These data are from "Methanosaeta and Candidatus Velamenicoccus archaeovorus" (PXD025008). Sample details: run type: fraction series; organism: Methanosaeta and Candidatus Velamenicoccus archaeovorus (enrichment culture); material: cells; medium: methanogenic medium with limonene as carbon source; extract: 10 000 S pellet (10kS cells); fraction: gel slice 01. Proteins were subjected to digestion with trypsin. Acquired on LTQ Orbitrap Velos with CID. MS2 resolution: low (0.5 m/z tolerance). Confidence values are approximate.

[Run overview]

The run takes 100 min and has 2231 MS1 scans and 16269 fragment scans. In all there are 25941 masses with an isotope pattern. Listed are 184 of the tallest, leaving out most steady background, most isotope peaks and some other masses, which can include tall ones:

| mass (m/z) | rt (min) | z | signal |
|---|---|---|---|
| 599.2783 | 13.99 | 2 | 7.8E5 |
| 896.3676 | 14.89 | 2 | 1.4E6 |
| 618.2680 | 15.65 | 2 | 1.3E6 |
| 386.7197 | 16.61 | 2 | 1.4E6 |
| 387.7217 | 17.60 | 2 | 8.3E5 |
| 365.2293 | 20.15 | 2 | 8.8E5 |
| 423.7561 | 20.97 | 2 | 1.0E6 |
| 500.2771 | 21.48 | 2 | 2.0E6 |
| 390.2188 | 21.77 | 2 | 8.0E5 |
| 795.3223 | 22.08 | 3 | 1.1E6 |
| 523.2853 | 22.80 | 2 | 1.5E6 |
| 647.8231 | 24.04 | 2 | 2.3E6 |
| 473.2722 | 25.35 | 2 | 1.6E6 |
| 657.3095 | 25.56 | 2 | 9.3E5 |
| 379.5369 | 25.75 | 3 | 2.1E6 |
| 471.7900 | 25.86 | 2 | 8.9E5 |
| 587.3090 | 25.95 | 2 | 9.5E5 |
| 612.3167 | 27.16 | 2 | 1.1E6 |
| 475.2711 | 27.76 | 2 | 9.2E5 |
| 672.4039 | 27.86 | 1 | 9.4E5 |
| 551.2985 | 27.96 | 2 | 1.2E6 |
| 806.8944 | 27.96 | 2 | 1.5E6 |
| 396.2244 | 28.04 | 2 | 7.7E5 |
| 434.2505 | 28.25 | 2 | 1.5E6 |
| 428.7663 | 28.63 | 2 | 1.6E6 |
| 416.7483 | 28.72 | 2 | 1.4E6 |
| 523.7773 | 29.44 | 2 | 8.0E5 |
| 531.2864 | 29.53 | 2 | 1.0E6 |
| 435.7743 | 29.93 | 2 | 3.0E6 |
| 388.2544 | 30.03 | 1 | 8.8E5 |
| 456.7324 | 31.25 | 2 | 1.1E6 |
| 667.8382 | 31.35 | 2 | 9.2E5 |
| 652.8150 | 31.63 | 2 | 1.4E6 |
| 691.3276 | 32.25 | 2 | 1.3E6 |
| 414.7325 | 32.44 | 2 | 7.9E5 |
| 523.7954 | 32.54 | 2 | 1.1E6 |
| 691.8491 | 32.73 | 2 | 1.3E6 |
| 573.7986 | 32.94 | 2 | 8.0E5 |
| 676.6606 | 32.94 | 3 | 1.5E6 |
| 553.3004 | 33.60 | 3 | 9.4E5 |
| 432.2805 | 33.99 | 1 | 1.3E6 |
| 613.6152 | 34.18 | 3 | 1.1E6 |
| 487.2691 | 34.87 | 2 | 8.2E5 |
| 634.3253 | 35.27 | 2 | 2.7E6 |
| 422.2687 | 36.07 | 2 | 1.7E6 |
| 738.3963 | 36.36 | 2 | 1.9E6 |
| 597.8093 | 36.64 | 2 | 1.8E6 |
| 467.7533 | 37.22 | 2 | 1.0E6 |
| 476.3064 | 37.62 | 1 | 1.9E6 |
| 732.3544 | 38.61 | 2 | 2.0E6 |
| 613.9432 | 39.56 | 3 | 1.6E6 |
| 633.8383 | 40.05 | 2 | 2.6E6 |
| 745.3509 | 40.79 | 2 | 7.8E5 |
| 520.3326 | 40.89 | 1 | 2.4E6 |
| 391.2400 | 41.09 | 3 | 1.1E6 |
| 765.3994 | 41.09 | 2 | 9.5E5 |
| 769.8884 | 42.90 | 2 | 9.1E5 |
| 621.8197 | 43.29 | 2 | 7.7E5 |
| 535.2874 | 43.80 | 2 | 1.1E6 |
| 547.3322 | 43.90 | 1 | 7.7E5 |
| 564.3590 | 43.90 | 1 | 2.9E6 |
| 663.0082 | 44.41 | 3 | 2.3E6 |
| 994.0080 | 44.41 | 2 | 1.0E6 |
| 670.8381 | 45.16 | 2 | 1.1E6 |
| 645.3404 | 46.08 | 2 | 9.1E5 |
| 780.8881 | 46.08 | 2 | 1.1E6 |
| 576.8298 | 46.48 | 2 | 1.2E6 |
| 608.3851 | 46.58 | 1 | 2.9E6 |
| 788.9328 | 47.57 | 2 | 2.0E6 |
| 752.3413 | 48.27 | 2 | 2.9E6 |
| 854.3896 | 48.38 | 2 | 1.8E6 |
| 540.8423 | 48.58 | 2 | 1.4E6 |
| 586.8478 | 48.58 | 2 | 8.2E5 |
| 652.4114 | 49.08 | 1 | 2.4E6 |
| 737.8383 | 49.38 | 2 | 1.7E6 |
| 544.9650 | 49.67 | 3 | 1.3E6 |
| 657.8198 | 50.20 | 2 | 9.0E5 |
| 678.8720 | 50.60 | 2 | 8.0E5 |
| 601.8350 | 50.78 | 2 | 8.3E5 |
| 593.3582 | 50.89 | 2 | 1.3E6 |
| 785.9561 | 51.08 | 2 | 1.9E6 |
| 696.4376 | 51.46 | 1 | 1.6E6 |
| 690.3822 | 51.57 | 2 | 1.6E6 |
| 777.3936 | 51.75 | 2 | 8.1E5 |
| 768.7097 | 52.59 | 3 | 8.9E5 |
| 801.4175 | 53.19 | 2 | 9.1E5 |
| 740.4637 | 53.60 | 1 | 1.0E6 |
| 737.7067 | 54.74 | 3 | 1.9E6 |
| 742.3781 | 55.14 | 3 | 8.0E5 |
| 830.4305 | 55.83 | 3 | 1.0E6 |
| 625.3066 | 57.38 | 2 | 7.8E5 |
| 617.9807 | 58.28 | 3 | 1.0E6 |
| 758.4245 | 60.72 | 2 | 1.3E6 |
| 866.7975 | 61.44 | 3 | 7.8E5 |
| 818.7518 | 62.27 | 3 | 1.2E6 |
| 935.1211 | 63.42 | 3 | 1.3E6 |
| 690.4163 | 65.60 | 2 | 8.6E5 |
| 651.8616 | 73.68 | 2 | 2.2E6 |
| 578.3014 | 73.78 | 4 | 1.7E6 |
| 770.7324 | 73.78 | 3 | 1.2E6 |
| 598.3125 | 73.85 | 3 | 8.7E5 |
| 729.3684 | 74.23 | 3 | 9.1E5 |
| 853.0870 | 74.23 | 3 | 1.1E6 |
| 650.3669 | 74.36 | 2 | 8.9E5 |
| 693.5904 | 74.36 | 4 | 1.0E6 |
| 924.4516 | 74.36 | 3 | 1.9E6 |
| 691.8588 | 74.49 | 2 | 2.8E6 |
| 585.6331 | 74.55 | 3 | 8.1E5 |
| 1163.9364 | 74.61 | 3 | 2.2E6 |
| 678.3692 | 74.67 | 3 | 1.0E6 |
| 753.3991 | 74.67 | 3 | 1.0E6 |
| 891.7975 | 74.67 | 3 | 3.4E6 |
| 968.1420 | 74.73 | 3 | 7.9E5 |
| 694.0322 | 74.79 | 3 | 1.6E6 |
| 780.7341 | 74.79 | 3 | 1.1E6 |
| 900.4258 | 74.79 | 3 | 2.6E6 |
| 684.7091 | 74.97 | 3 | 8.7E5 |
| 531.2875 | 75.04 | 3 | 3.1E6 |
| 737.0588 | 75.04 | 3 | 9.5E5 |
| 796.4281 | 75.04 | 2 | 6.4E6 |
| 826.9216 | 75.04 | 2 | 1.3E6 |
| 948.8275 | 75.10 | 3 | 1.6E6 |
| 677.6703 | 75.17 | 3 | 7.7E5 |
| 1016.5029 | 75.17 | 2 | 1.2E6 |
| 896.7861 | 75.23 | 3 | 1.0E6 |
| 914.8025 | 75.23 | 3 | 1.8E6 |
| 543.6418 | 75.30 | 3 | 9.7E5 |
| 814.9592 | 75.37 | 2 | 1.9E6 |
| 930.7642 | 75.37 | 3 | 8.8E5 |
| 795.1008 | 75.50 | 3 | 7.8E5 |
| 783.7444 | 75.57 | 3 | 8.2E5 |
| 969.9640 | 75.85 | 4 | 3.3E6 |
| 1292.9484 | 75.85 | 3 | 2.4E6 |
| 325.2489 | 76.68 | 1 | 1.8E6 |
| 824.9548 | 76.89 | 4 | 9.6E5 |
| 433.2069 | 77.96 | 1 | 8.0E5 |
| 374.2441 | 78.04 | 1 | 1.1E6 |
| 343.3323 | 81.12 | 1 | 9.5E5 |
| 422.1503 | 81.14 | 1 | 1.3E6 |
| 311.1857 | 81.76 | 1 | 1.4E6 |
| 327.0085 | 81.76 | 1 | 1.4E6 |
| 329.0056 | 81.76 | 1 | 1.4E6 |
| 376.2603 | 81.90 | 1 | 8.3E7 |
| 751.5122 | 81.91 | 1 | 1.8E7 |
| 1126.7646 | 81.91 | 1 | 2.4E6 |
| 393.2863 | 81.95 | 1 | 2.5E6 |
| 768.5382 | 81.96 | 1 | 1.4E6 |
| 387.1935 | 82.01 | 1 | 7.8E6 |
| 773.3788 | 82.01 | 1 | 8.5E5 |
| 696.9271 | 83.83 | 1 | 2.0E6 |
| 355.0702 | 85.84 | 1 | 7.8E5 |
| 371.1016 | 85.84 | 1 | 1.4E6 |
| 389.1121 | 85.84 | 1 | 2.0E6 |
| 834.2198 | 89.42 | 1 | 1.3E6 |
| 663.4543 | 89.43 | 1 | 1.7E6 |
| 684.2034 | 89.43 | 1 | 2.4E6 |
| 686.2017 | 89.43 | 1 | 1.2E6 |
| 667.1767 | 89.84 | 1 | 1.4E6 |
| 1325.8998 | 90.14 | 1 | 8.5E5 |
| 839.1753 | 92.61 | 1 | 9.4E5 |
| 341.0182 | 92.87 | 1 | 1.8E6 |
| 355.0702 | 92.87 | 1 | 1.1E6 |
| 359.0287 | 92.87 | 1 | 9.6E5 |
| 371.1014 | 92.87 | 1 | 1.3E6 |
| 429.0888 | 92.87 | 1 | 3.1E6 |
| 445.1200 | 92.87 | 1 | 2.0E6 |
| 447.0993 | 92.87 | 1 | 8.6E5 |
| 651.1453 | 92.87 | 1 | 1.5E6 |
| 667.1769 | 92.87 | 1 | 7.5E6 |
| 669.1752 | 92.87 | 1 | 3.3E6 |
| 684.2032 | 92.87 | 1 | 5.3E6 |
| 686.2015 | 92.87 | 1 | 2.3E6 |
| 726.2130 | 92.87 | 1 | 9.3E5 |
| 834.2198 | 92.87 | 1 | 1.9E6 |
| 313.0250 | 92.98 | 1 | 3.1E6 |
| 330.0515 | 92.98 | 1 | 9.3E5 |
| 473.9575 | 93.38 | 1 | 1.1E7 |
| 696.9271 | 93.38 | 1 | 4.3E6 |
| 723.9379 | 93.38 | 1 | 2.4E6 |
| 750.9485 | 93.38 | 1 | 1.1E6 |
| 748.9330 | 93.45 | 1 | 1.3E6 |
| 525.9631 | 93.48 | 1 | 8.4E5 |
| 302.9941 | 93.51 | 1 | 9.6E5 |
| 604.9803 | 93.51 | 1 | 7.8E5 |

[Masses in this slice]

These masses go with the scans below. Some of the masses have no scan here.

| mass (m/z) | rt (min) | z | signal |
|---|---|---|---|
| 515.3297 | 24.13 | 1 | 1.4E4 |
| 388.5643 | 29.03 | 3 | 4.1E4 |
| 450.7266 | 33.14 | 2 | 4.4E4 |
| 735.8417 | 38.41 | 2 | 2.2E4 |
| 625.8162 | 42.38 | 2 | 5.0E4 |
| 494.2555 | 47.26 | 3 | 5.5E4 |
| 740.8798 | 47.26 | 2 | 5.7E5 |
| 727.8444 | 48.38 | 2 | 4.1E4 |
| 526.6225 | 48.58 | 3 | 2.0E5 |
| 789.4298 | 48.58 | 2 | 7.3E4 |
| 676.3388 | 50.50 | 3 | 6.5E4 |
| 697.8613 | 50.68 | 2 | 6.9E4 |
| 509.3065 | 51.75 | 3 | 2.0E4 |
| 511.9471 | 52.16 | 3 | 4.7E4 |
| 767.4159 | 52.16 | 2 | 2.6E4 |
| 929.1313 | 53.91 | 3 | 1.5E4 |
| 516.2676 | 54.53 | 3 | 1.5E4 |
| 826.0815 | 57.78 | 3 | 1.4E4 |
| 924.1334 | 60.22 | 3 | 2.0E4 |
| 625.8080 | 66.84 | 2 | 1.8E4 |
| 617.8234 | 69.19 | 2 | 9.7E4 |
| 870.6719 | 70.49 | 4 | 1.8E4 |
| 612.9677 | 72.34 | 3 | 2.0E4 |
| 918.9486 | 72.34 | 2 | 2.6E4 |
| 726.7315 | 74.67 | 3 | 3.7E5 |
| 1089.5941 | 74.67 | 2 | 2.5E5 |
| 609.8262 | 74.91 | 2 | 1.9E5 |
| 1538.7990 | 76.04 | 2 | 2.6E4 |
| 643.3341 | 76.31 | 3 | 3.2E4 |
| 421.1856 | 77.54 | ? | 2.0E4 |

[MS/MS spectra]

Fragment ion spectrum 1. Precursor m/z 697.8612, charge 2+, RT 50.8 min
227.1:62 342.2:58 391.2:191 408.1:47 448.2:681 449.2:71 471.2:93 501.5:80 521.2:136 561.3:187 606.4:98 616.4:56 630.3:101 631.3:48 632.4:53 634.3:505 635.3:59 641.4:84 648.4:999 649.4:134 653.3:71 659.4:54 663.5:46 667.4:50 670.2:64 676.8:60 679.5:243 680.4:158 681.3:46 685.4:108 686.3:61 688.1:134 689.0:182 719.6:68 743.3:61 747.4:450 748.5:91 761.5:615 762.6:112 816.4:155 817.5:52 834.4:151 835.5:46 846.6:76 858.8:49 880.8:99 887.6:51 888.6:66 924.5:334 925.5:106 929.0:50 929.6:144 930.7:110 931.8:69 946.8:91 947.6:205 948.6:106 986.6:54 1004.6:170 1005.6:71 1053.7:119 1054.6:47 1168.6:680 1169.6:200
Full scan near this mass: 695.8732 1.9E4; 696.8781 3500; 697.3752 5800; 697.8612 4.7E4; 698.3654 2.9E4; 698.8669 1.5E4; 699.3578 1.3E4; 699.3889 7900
Peak assignments: 391.2 (y3); 448.2 (y4); 561.3 (y5); 648.4 (y6); 761.5 (y7); 924.5 (y8); 1053.7 (y9); 1168.6 (y10); 641.4 (y11^2+); 227.1 (b2); 342.2 (b3); 471.2 (b4); 634.3 (b5); 747.4 (b6); 834.4 (b7); 947.6 (b8); 1004.6 (b9); 630.3 (y6-18); 743.3 (y7-18); 616.4 (b5-18); 816.4 (b7-18); 986.6 (b9-18); 606.4 (a5); 689.0 (precursor-18^2+); 449.2 (y4 M+1); 635.3 (b5 M+1); 649.4 (y6 M+1); 748.5 (b6 M+1); 762.6 (y7 M+1); 835.5 (b7 M+1); 925.5 (y8 M+1); 948.6 (b8 M+1); 1005.6 (b9 M+1); 1054.6 (y9 M+1); 1169.6 (y10 M+1)
Proposed peptides:
- IIDEYISLGSER (near certain)

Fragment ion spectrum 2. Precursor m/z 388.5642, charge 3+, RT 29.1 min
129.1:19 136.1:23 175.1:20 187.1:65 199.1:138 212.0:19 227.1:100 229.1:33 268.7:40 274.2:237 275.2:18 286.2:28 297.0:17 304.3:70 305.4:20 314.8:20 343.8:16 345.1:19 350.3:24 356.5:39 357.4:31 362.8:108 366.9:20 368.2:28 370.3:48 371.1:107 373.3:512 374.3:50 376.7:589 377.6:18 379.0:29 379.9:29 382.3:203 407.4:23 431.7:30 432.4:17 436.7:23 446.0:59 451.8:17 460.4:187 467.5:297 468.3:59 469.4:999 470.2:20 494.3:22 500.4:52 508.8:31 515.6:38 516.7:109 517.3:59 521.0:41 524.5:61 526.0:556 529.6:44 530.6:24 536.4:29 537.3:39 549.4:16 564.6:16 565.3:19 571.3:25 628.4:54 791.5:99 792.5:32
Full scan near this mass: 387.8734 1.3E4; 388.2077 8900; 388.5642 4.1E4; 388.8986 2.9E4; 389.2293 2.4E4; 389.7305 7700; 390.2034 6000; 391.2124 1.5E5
Peak assignments: 274.2 (y2); 373.3 (y3); 536.4 (y4); 268.7 (y4^2+); 469.4 (y8^2+); 526.0 (y9^2+); 227.1 (b2); 571.3 (b5); 286.2 (b5^2+); 628.4 (b6); 791.5 (b7); 446.0 (b8^2+); 460.4 (y8-18^2+); 199.1 (a2); 136.1 (imm Y); 374.3 (y3 M+1)
Proposed peptides:
- LLKTDGYVVR (near certain)

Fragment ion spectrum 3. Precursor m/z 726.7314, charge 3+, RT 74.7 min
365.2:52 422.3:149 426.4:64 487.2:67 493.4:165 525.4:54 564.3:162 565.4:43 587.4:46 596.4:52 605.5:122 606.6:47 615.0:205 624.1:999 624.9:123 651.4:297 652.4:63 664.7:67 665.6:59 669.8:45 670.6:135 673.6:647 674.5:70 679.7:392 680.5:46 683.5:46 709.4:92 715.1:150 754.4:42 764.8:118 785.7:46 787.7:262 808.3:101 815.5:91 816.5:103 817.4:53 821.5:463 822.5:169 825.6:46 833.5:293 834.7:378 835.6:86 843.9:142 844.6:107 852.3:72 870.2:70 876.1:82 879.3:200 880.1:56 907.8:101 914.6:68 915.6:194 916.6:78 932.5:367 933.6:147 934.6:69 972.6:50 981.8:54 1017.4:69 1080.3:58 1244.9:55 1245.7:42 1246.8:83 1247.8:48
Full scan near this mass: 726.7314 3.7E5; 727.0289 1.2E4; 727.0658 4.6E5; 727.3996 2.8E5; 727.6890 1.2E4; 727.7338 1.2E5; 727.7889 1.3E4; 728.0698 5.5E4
Peak assignments: 365.2 (y3); 422.3 (y4); 493.4 (y5); 564.3 (y6); 651.4 (y7); 821.5 (y9); 1246.8 (y13); 624.1 (y13^2+); 673.6 (y14^2+); 787.7 (y16^2+); 605.5 (b5); 833.5 (b7); 932.5 (b8); 679.7 (b12^2+); 764.8 (b14^2+); 808.3 (b15^2+); 879.3 (b17^2+); 907.8 (b18^2+); 615.0 (y13-18^2+); 587.4 (b5-18); 815.5 (b7-18); 816.5 (b7-17); 915.6 (b8-17); 670.6 (b12-18^2+); 834.7 (b16-18^2+); 843.9 (y17^2+ or b16^2+); 565.4 (y6 M+1); 606.6 (b5 M+1); 652.4 (y7 M+1); 817.4 (b7-17 M+1); 822.5 (y9 M+1); 916.6 (b8-17 M+1); 933.6 (b8 M+1); 1247.8 (y13 M+1)
Proposed peptides:
- YNTLIEVVPTNIVASAAGFAK (near certain)

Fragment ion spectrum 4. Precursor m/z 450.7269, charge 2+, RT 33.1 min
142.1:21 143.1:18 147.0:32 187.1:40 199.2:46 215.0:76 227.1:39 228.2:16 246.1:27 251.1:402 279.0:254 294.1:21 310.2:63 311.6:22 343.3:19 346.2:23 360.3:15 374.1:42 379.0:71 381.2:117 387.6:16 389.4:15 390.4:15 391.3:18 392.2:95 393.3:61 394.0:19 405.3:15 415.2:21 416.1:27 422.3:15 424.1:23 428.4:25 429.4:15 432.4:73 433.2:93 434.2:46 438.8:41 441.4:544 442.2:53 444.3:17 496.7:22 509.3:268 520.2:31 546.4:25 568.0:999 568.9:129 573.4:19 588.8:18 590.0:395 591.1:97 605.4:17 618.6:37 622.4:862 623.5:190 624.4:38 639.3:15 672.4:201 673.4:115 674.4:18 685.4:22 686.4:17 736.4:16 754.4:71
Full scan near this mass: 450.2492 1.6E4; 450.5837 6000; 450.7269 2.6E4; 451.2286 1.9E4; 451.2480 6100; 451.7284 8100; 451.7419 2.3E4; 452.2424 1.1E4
Peak assignments: 147.0 (y1); 310.2 (y2); 381.2 (y3); 509.3 (y4); 622.4 (y5); 279.0 (b2); 392.2 (b3); 520.2 (b4); 754.4 (b6); 251.1 (a2); 441.4 (precursor-18^2+); 623.5 (y5 M+1)
Proposed peptides:
- DYLQAYK (near certain)

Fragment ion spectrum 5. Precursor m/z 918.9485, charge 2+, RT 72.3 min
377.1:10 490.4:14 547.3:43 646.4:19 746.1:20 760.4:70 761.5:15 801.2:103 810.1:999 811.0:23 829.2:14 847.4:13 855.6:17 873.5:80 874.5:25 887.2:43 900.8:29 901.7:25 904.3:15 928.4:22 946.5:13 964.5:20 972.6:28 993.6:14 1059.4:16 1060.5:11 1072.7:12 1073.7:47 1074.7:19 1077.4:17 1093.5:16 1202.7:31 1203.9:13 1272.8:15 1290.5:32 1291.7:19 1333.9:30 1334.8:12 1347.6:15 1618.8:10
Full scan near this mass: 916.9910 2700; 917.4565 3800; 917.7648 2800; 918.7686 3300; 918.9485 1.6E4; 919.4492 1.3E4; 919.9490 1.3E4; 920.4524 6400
Peak assignments: 547.3 (y5); 646.4 (y6); 760.4 (y7); 873.5 (y8); 972.6 (y9); 1073.7 (y10); 1202.7 (y11); 1333.9 (y12); 810.1 (y15^2+); 1290.5 (b12); 1347.6 (b13); 801.2 (y15-18^2+); 761.5 (y7 M+1); 874.5 (y8 M+1); 1074.7 (y10 M+1); 1203.9 (y11 M+1); 1291.7 (b12 M+1); 1334.8 (y12 M+1)
Proposed peptides:
- SMPGMMETVLNVGLTEK (near certain)

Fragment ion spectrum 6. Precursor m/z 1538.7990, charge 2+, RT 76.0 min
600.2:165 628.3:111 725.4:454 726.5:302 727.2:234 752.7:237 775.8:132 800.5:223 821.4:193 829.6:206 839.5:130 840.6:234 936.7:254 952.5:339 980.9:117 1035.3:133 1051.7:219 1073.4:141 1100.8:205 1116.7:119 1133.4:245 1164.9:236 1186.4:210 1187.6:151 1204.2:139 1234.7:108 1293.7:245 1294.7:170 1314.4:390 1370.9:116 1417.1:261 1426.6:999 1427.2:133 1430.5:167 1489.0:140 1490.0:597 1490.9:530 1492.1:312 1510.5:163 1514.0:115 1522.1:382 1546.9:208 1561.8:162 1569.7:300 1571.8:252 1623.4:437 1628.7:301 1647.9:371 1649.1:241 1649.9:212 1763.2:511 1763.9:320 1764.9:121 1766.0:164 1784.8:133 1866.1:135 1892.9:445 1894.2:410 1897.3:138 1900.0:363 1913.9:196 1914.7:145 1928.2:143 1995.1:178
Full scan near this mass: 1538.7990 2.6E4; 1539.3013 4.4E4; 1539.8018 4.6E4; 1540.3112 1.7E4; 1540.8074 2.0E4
Peak assignments: 628.3 (y6); 725.4 (y7); 839.5 (y8); 952.5 (y9); 1051.7 (y10); 1293.7 (y12); 1490.0 (y14); 1647.9 (y16); 1763.2 (y17); 1314.4 (b11); 821.4 (y8-18); 1569.7 (b14-18); 1294.7 (y12 M+1); 1490.9 (y14 M+1); 1649.1 (y16 M+1)
Proposed peptides:
- ILPEEDMPFLEDGTPVELVLNPLGVPSR (very likely)

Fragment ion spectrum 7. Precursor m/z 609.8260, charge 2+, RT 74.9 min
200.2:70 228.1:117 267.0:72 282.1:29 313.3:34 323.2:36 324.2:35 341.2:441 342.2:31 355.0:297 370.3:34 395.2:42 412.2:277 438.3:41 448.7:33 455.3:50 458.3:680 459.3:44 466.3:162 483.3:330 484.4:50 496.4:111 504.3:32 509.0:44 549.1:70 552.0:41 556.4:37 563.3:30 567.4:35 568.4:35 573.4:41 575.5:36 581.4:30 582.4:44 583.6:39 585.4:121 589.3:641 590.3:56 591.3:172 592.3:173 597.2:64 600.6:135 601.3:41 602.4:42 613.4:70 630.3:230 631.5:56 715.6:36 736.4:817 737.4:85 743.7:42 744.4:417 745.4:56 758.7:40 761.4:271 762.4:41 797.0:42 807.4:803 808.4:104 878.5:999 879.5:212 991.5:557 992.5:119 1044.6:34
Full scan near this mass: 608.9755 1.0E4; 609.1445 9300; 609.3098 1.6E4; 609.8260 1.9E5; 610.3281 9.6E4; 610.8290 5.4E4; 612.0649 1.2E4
Peak assignments: 458.3 (y3); 589.3 (y4); 736.4 (y5); 807.4 (y6); 878.5 (y7); 991.5 (y8); 496.4 (y8^2+); 228.1 (b2); 341.2 (b3); 412.2 (b4); 483.3 (b5); 630.3 (b6); 761.4 (b7); 1044.6 (b9); 323.2 (b3-18); 395.2 (b4-17); 466.3 (b5-17); 613.4 (b6-17); 744.4 (b7-17); 200.2 (a2); 313.3 (a3); 602.4 (a6); 600.6 (precursor-18^2+); 459.3 (y3 M+1); 484.4 (b5 M+1); 590.3 (y4 M+1); 631.5 (b6 M+1); 737.4 (y5 M+1); 745.4 (b7-17 M+1); 762.4 (b7 M+1); 808.4 (y6 M+1); 879.5 (y7 M+1); 992.5 (y8 M+1)
Proposed peptides:
- NLLAAFMPWR (near certain)

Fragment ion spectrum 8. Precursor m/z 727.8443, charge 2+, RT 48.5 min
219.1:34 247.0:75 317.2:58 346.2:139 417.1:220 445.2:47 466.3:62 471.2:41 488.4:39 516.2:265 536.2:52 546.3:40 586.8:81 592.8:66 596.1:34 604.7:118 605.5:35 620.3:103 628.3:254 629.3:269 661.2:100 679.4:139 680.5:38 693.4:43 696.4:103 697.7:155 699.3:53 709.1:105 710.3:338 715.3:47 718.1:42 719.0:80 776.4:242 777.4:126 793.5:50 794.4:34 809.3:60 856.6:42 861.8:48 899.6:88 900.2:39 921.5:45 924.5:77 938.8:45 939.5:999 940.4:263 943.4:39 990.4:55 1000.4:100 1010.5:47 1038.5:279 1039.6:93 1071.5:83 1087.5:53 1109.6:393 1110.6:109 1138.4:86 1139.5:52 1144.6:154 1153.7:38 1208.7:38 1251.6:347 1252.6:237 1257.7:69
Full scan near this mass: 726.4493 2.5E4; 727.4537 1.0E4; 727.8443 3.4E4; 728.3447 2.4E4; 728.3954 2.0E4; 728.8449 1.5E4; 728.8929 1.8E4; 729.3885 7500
Peak assignments: 317.2 (y3); 445.2 (y5); 546.3 (y6); 776.4 (y8); 939.5 (y9); 1038.5 (y10); 1109.6 (y11); 1208.7 (y12); 604.7 (y12^2+); 247.0 (b2); 346.2 (b3); 417.1 (b4); 516.2 (b5); 679.4 (b6); 1010.5 (b9); 1138.4 (b11); 1251.6 (b12); 921.5 (y9-18); 219.1 (a2); 719.0 (precursor-18^2+); 680.5 (b6 M+1); 777.4 (y8 M+1); 940.4 (y9 M+1); 1039.6 (y10 M+1); 1110.6 (y11 M+1); 1139.5 (b11 M+1); 1252.6 (b12 M+1)
Proposed peptides:
- DMVAVYDDTGAIGK (near certain)

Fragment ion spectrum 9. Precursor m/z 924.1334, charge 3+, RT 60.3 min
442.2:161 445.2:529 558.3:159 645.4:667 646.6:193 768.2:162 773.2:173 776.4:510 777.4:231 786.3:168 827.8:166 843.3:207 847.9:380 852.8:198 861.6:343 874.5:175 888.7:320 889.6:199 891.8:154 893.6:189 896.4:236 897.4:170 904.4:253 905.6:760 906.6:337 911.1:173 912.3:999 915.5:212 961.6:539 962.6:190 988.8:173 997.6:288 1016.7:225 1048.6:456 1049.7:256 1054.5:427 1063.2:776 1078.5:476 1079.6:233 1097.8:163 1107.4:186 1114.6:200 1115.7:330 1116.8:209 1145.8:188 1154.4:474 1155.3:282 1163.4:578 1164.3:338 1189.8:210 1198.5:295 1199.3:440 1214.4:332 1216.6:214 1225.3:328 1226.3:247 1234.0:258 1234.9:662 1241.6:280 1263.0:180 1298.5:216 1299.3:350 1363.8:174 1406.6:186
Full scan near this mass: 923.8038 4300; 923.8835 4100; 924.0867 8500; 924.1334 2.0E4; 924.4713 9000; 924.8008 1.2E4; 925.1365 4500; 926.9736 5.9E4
Peak assignments: 445.2 (y5); 558.3 (y6); 645.4 (y7); 776.4 (y8); 904.4 (y9); 961.6 (y10); 1048.6 (y11); 1406.6 (y14); 827.8 (y16^2+); 1214.4 (y23^2+); 888.7 (b8); 1016.7 (b9); 1115.7 (b10); 1216.6 (b11); 1363.8 (b12); 861.6 (b15^2+); 997.6 (b18^2+); 1063.2 (b19^2+); 1163.4 (b21^2+); 1263.0 (b24^2+); 1298.5 (b25^2+); 1189.8 (b22-18^2+); 1225.3 (b23-18^2+); 988.8 (b18-18^2+ or a9); 1097.8 (b10-18 or b20-18^2+); 646.6 (y7 M+1); 889.6 (b8 M+1); 962.6 (y10 M+1); 1049.7 (y11 M+1); 1116.8 (b10 M+1)
Proposed peptides:
- KLTPLTAYQVTFNDESGQMSIAAGAR picked at isotope +1 (near certain)

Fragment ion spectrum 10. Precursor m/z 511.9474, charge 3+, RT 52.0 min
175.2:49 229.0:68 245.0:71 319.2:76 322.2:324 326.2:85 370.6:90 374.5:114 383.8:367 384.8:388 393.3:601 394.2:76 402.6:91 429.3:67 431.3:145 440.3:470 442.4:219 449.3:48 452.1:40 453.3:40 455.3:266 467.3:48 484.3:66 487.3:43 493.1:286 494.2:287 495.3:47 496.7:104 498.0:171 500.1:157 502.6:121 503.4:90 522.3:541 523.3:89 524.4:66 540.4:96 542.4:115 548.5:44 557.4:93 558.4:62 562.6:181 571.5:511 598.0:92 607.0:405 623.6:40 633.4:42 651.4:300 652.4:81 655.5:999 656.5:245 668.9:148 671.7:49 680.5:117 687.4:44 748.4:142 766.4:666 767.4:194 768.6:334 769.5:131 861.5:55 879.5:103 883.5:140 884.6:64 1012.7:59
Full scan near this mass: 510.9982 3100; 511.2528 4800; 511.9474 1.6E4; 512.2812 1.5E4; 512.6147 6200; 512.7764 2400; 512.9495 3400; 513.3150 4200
Peak assignments: 175.2 (y1); 322.2 (y2); 393.3 (y3); 522.3 (y4); 651.4 (y5); 326.2 (y5^2+); 766.4 (y6); 383.8 (y6^2+); 879.5 (y7); 440.3 (y7^2+); 496.7 (y8^2+); 540.4 (y9^2+); 455.3 (b4); 542.4 (b5); 655.5 (b6); 768.6 (b7); 384.8 (b7^2+); 883.5 (b8); 442.4 (b8^2+); 1012.7 (b9); 571.5 (b10^2+); 607.0 (b11^2+); 680.5 (b12^2+); 633.4 (y5-18); 748.4 (y6-18); 861.5 (y7-18); 431.3 (y7-18^2+); 498.0 (b9-18^2+); 562.6 (b10-18^2+); 598.0 (b11-18^2+); 394.2 (y3 M+1); 523.3 (y4 M+1); 652.4 (y5 M+1); 656.5 (b6 M+1); 767.4 (y6 M+1); 769.5 (b7 M+1); 884.6 (b8 M+1)
Proposed peptides:
- KLNVSILDEEAFR (near certain)

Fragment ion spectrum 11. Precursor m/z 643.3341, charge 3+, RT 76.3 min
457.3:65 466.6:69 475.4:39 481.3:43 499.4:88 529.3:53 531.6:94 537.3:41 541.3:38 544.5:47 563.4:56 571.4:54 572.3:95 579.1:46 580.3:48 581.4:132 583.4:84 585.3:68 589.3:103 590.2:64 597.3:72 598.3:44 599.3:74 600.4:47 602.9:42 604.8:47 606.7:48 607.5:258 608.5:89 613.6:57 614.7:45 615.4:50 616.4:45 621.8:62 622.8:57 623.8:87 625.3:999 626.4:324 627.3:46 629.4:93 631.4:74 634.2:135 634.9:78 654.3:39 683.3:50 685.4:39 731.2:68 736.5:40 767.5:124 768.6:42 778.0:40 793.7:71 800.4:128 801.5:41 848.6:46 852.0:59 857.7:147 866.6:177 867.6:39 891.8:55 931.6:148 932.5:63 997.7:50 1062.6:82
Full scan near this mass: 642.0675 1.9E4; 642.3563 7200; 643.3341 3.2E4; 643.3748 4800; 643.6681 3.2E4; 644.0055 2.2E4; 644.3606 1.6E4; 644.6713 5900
Peak assignments: 457.3 (y3); 572.3 (y4); 685.4 (y5); 800.4 (y6); 931.6 (y7); 1062.6 (y8); 531.6 (y8^2+); 581.4 (y9^2+); 857.7 (y14^2+); 767.5 (b7); 866.6 (b8); 997.7 (b9); 499.4 (b9^2+); 768.6 (b7 M+1); 801.5 (y6 M+1); 867.6 (b8 M+1); 932.5 (y7 M+1)
Proposed peptides:
- TLQPLTIVMMDLDYFK (near certain)

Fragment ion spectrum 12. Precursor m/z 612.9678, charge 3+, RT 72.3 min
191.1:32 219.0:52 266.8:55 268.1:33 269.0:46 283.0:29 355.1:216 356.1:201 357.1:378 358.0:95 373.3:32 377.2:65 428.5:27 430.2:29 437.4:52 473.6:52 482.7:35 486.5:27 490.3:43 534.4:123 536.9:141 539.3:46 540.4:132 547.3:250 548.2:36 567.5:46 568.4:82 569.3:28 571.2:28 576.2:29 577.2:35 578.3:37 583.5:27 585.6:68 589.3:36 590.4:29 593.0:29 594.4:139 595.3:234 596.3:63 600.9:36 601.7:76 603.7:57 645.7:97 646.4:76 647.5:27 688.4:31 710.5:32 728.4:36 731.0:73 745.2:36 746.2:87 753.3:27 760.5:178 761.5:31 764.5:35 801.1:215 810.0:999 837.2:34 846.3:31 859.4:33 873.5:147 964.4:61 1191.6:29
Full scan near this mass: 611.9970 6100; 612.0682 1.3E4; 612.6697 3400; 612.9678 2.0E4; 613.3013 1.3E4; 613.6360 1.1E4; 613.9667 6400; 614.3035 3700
Same neutral mass as scan 5, at another charge and at about the same time. Recurring here: that scan's y5, y7, y8 and y15^2+.
Peak assignments: 377.2 (y3); 490.3 (y4); 547.3 (y5); 760.5 (y7); 873.5 (y8); 437.4 (y8^2+); 810.0 (y15^2+); 219.0 (b2); 373.3 (b4); 964.4 (b9); 482.7 (b9^2+); 539.3 (b10^2+); 1191.6 (b11); 645.7 (b12^2+); 731.0 (b14^2+); 801.1 (y15-18^2+); 746.2 (b7-18); 191.1 (a2); 548.2 (y5 M+1)
Proposed peptides:
- SMPGMMETVLNVGLTEK (near certain)

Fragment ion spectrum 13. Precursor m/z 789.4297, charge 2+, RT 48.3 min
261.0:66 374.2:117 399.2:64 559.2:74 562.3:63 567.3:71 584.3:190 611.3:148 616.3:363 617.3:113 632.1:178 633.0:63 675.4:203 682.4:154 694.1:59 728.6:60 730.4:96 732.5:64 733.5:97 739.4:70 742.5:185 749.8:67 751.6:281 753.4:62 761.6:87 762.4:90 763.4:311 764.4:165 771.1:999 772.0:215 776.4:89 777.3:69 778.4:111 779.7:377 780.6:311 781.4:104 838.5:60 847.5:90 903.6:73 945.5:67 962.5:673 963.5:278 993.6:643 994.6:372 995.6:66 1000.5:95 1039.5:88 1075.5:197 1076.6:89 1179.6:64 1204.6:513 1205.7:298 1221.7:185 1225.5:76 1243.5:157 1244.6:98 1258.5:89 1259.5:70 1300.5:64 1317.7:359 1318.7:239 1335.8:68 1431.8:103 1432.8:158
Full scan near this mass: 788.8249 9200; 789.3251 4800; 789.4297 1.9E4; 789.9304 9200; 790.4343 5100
Peak assignments: 261.0 (y2); 374.2 (y3); 616.3 (y5); 903.6 (y8); 1179.6 (y10); 399.2 (b3); 562.3 (b4); 675.4 (b5); 776.4 (b6); 847.5 (b7); 962.5 (b8); 1075.5 (b9); 1204.6 (b10); 1317.7 (b11); 1431.8 (b12); 945.5 (b8-17); 617.3 (y5 M+1); 963.5 (b8 M+1); 1076.6 (b9 M+1); 1205.7 (b10 M+1); 1318.7 (b11 M+1)
Proposed peptides:
- RIEYITADLELNK (near certain)

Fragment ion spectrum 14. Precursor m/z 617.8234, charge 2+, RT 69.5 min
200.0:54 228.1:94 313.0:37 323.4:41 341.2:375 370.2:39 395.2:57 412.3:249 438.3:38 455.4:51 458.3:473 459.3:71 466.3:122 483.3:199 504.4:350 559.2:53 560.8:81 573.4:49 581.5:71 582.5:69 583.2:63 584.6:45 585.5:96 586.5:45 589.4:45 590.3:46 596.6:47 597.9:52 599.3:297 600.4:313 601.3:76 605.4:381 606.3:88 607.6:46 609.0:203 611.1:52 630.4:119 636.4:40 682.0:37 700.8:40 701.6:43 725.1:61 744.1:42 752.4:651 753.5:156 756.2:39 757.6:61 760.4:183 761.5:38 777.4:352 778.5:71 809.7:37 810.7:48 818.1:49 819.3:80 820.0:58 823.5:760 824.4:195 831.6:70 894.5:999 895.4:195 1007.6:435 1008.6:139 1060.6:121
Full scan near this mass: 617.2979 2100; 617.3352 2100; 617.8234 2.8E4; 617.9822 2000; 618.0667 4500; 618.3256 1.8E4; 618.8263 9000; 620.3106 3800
Against scan 7, the neutral mass is about 15.99 Da heavier. Recurring here: scan 7's b2, b3, b4, b5, b6 and y3. Shifted by that mass: scan 7's b7 to 777.4, b9 to 1060.6, y4 to 605.4, y5 to 752.4, y6 to 823.5.
Peak assignments: 458.3 (y3); 605.4 (y4); 752.4 (y5); 823.5 (y6); 894.5 (y7); 1007.6 (y8); 504.4 (y8^2+); 560.8 (y9^2+); 228.1 (b2); 341.2 (b3); 412.3 (b4); 483.3 (b5); 630.4 (b6); 777.4 (b7); 1060.6 (b9); 323.4 (b3-18); 395.2 (b4-17); 466.3 (b5-17); 760.4 (b7-17); 609.0 (precursor-18^2+); 459.3 (y3 M+1); 606.3 (y4 M+1); 753.5 (y5 M+1); 761.5 (b7-17 M+1); 778.5 (b7 M+1); 824.4 (y6 M+1); 895.4 (y7 M+1); 1008.6 (y8 M+1)
Proposed peptides:
- NLLAAFM[Oxidation]PWR (near certain)

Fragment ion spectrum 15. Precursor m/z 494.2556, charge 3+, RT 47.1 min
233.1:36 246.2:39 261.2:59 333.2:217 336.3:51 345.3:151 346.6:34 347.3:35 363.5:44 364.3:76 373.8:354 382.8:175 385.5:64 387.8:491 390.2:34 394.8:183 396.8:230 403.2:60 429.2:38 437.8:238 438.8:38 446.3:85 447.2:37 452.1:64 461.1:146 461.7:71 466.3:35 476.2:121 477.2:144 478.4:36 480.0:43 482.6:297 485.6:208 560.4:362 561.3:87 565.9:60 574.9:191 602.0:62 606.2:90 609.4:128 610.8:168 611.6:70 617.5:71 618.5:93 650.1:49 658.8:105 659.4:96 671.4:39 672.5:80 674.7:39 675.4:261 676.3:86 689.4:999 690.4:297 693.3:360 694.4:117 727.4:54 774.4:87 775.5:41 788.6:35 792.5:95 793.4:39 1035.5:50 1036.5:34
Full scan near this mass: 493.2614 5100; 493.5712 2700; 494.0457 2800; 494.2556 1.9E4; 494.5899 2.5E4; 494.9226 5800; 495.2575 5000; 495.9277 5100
Peak assignments: 246.2 (y2); 333.2 (y3); 446.3 (y4); 560.4 (y5); 689.4 (y6); 345.3 (y6^2+); 788.6 (y7); 394.8 (y7^2+); 610.8 (y11^2+); 261.2 (b2); 390.2 (b3); 606.2 (b5); 693.3 (b6); 347.3 (b6^2+); 792.5 (b7); 396.8 (b7^2+); 1035.5 (b9); 574.9 (b10^2+); 618.5 (b11^2+); 671.4 (y6-18); 336.3 (y6-18^2+); 774.4 (b7-18); 387.8 (b7-18^2+); 565.9 (b10-18^2+); 609.4 (b11-18^2+); 233.1 (a2); 675.4 (b6-18 or y12-18^2+); 561.3 (y5 M+1); 690.4 (y6 M+1); 694.4 (b6 M+1); 775.5 (b7-18 M+1); 793.4 (b7 M+1); 1036.5 (b9 M+1)
Proposed peptides:
- IFETDSVENISVK (near certain)

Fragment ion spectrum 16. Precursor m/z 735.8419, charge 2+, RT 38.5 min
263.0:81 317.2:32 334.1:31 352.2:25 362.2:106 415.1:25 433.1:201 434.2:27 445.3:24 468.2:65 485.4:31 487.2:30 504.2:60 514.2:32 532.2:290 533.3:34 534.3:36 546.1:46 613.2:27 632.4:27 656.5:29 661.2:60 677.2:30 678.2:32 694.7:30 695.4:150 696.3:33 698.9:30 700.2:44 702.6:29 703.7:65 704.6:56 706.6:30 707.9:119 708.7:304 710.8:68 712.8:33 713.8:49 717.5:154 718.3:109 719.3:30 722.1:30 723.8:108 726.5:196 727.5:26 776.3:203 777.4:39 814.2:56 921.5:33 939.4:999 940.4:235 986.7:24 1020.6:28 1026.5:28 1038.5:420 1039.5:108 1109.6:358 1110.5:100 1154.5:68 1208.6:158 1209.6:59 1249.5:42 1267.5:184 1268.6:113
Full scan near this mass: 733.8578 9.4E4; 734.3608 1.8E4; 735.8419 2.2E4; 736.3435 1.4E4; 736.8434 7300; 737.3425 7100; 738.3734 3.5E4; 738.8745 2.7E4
Compared with scan 8, the neutral mass is about 16.00 Da heavier. Shared peaks include that scan's y3, y5, y8, y9, y10, y11 and y12. Moved by the same mass: that scan's b2 to 263.0, b3 to 362.2, b4 to 433.1, b5 to 532.2, b6 to 695.4.
Peak assignments: 317.2 (y3); 445.3 (y5); 776.3 (y8); 939.4 (y9); 1038.5 (y10); 1109.6 (y11); 1208.6 (y12); 263.0 (b2); 362.2 (b3); 433.1 (b4); 532.2 (b5); 695.4 (b6); 1026.5 (b9); 1154.5 (b11); 1267.5 (b12); 921.5 (y9-18); 415.1 (b4-18); 514.2 (b5-18); 677.2 (b6-18); 1249.5 (b12-18); 334.1 (a3); 504.2 (a5); 434.2 (b4 M+1); 533.3 (b5 M+1); 696.3 (b6 M+1); 777.4 (y8 M+1); 940.4 (y9 M+1); 1039.5 (y10 M+1); 1110.5 (y11 M+1); 1209.6 (y12 M+1); 1268.6 (b12 M+1)
Proposed peptides:
- DM[Oxidation]VAVYDDTGAIGK (near certain)

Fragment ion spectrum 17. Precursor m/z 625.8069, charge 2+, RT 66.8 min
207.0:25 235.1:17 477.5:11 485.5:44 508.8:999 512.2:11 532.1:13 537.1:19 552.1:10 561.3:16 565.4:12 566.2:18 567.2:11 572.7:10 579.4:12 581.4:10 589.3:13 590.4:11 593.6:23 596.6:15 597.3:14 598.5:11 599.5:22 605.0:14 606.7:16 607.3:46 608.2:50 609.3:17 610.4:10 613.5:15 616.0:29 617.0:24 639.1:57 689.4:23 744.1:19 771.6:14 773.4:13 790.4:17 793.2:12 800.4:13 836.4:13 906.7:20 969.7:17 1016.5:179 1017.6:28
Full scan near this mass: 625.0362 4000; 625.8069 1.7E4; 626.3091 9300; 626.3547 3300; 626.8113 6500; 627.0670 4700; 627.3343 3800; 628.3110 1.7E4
Peak assignments: 1016.5 (y8); 508.8 (y8^2+); 207.0 (a2); 1017.6 (y8 M+1)
Proposed peptides:
- SFPEYFSVFK (toss-up)

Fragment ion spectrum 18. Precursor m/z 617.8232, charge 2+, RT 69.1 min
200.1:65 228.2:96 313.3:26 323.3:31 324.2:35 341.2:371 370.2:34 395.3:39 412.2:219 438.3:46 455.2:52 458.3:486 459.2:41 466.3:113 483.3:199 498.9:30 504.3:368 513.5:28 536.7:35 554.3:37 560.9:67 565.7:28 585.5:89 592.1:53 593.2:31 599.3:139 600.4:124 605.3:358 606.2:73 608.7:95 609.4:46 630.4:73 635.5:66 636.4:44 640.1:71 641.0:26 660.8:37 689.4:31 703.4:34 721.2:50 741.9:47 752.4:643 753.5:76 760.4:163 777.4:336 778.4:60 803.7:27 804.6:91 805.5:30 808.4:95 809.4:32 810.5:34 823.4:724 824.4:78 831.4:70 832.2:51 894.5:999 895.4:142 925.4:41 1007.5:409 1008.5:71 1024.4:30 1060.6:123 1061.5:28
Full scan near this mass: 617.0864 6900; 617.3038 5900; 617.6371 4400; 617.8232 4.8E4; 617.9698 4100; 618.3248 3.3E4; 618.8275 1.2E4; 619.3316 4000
The same precursor as scan 14 and at about the same time. Shared peaks include that scan's y3, y4, y5, y6, y7, y8, y8^2+ and y9^2+.
Peak assignments: 458.3 (y3); 605.3 (y4); 752.4 (y5); 823.4 (y6); 894.5 (y7); 1007.5 (y8); 504.3 (y8^2+); 560.9 (y9^2+); 228.2 (b2); 341.2 (b3); 483.3 (b5); 630.4 (b6); 777.4 (b7); 1060.6 (b9); 323.3 (b3-18); 324.2 (b3-17); 395.3 (b4-17); 466.3 (b5-17); 760.4 (b7-17); 200.1 (a2); 313.3 (a3); 412.2 (b4 or y6^2+); 608.7 (precursor-18^2+); 459.2 (y3 M+1); 606.2 (y4 M+1); 753.5 (y5 M+1); 778.4 (b7 M+1); 824.4 (y6 M+1); 895.4 (y7 M+1); 1008.5 (y8 M+1); 1061.5 (b9 M+1)
Proposed peptides:
- NLLAAFM[Oxidation]PWR (near certain)

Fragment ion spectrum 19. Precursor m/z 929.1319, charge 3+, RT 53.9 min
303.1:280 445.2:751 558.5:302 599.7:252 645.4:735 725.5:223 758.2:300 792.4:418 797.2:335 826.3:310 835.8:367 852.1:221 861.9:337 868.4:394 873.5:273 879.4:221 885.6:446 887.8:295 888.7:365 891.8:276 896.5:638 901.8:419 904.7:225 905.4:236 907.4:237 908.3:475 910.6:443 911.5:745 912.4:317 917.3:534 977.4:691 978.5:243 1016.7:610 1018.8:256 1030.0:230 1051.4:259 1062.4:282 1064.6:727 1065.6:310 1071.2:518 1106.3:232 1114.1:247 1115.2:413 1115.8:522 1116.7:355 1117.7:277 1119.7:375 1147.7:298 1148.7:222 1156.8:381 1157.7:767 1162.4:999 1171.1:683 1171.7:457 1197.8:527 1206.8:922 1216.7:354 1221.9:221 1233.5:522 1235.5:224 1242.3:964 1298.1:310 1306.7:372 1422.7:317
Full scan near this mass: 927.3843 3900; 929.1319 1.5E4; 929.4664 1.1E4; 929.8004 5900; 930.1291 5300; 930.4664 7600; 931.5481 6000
Peak assignments: 303.1 (y3); 445.2 (y5); 558.5 (y6); 645.4 (y7); 792.4 (y8); 977.4 (y10); 1064.6 (y11); 1422.7 (y14); 835.8 (y16^2+); 885.6 (y17^2+); 1221.9 (y23^2+); 725.5 (b7); 888.7 (b8); 1016.7 (b9); 1115.8 (b10); 1216.7 (b11); 797.2 (b14^2+); 861.9 (b15^2+); 905.4 (b16^2+); 1071.2 (b19^2+); 1171.1 (b21^2+); 1206.8 (b22^2+); 1242.3 (b23^2+); 1062.4 (b19-18^2+ or b19-17^2+); 978.5 (y10 M+1); 1065.6 (y11 M+1); 1116.7 (b10 M+1)
Proposed peptides:
- KLTPLTAYQVTFNDESGQM[Oxidation]SIAAGAR (near certain)

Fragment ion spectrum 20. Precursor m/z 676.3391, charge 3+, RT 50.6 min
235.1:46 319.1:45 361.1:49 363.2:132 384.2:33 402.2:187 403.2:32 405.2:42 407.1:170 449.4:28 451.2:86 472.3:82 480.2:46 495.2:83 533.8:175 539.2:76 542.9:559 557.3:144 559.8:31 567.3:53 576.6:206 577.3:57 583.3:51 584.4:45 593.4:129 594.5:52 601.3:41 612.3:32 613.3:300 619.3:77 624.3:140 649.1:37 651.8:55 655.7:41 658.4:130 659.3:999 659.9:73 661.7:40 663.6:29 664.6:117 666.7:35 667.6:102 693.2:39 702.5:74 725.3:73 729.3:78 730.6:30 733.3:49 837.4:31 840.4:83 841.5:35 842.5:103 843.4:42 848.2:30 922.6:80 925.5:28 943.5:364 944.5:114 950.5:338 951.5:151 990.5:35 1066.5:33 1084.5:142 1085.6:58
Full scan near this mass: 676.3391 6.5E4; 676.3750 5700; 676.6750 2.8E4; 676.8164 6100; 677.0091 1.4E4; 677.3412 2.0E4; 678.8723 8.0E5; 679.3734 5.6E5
Peak assignments: 480.2 (y4); 567.3 (y5); 624.3 (y6); 725.3 (y7); 363.2 (y7^2+); 840.4 (y8); 1084.5 (y10); 542.9 (y10^2+); 593.4 (y11^2+); 384.2 (b4); 729.3 (b7); 842.5 (b8); 943.5 (b9); 472.3 (b9^2+); 651.8 (b12^2+); 702.5 (b13^2+); 848.2 (b16^2+); 1066.5 (y10-18); 533.8 (y10-18^2+); 583.3 (b6-17); 925.5 (b9-18); 841.5 (y8 M+1); 843.4 (b8 M+1); 944.5 (b9 M+1); 1085.6 (y10 M+1)
Proposed peptides:
- IKAADTEITPFDTGSFASR (near certain)

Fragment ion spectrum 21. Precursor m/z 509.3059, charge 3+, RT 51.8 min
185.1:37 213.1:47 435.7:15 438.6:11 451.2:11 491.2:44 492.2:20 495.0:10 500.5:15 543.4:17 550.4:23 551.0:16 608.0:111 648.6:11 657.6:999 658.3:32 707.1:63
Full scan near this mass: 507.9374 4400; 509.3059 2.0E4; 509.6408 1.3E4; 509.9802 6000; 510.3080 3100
Peak assignments: 550.4 (y10^2+); 608.0 (y11^2+); 657.6 (y12^2+); 707.1 (y13^2+); 213.1 (b2); 185.1 (a2)
Proposed peptides:
- IVVDSSLRLPLSAR (very likely)

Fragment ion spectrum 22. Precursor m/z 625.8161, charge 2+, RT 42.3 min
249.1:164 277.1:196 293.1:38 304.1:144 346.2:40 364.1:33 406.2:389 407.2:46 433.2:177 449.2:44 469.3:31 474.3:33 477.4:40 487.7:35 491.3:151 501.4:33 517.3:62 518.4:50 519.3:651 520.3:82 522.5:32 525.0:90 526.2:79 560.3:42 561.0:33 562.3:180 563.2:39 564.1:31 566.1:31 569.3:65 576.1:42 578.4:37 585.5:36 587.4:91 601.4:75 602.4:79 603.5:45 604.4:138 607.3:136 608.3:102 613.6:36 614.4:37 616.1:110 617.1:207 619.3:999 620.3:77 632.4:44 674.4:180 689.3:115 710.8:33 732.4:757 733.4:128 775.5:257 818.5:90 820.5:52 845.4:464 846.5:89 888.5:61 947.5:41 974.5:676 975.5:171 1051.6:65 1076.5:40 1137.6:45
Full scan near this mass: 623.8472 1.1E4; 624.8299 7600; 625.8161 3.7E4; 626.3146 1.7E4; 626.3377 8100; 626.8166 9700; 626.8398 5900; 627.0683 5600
Peak assignments: 304.1 (y2); 433.2 (y3); 562.3 (y4); 619.3 (y5); 732.4 (y6); 845.4 (y7); 974.5 (y8); 487.7 (y8^2+); 1137.6 (y9); 569.3 (y9^2+); 277.1 (b2); 406.2 (b3); 519.3 (b4); 632.4 (b5); 689.3 (b6); 818.5 (b7); 947.5 (b8); 1076.5 (b9); 501.4 (b4-18); 614.4 (b5-18); 249.1 (a2); 491.3 (a4); 604.4 (a5); 617.1 (precursor-18^2+); 407.2 (b3 M+1); 520.3 (b4 M+1); 563.2 (y4 M+1); 620.3 (y5 M+1); 733.4 (y6 M+1); 846.5 (y7 M+1); 975.5 (y8 M+1)
Proposed peptides:
- IYEIIGEEER (near certain)

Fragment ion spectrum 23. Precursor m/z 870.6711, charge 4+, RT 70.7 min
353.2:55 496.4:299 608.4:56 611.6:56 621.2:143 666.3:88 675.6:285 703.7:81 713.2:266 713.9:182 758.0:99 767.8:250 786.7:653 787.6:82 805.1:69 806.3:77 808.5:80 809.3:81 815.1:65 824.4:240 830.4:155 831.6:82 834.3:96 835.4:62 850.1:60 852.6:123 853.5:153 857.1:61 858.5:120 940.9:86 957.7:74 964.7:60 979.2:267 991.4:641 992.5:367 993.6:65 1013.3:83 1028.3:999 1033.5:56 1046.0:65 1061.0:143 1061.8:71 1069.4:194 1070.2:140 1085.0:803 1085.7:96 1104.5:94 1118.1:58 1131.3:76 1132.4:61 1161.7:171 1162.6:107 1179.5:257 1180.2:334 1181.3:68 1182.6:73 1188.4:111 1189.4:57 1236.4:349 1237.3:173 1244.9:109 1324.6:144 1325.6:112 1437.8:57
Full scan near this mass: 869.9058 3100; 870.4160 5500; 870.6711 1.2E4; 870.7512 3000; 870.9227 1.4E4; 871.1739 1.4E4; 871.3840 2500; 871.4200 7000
Peak assignments: 991.4 (y7); 496.4 (y7^2+); 1104.5 (y8); 1161.7 (y9); 1324.6 (y10); 1437.8 (y11); 1118.1 (y18^2+); 1182.6 (y19^2+); 834.3 (y20^3+); 1028.3 (y25^3+); 1061.0 (y26^3+); 1085.0 (y27^3+); 666.3 (b12^2+); 1188.4 (b21^2+); 1244.9 (b22^2+); 830.4 (b22^3+); 992.5 (y7 M+1); 1162.6 (y9 M+1); 1325.6 (y10 M+1)
Proposed peptides:
- QVAVFDTAFHQSLPEHAYIYGLPYEYYEK picked at isotope +1 (very likely)

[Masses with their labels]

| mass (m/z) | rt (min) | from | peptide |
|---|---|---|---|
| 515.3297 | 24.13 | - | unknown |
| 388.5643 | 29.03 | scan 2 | LLKTDGYVVR |
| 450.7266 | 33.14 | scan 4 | DYLQAYK |
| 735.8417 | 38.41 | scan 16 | DM[Oxidation]VAVYDDTGAIGK |
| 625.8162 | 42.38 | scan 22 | IYEIIGEEER |
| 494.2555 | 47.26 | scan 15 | IFETDSVENISVK |
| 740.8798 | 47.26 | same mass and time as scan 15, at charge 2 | IFETDSVENISVK |
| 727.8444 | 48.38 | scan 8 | DMVAVYDDTGAIGK |
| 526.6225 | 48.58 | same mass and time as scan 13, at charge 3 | RIEYITADLELNK |
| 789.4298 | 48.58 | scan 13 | RIEYITADLELNK |
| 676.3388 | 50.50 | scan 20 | IKAADTEITPFDTGSFASR |
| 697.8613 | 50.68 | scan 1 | IIDEYISLGSER |
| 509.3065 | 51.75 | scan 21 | IVVDSSLRLPLSAR |
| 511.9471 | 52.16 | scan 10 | KLNVSILDEEAFR |
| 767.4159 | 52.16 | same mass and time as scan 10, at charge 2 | KLNVSILDEEAFR |
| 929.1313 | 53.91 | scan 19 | KLTPLTAYQVTFNDESGQM[Oxidation]SIAAGAR |
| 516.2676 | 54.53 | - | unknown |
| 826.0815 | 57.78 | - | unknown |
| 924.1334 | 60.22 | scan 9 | KLTPLTAYQVTFNDESGQMSIAAGAR picked at isotope +1 |
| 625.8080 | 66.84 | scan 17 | SFPEYFSVFK (only a guess) |
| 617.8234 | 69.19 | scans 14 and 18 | NLLAAFM[Oxidation]PWR |
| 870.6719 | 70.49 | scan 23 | QVAVFDTAFHQSLPEHAYIYGLPYEYYEK picked at isotope +1 |
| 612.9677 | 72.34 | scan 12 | SMPGMMETVLNVGLTEK |
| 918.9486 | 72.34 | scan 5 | SMPGMMETVLNVGLTEK |
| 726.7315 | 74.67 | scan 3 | YNTLIEVVPTNIVASAAGFAK |
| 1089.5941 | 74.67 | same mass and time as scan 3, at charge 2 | YNTLIEVVPTNIVASAAGFAK |
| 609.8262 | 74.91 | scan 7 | NLLAAFMPWR |
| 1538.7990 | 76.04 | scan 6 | ILPEEDMPFLEDGTPVELVLNPLGVPSR |
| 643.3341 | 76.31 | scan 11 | TLQPLTIVMMDLDYFK |
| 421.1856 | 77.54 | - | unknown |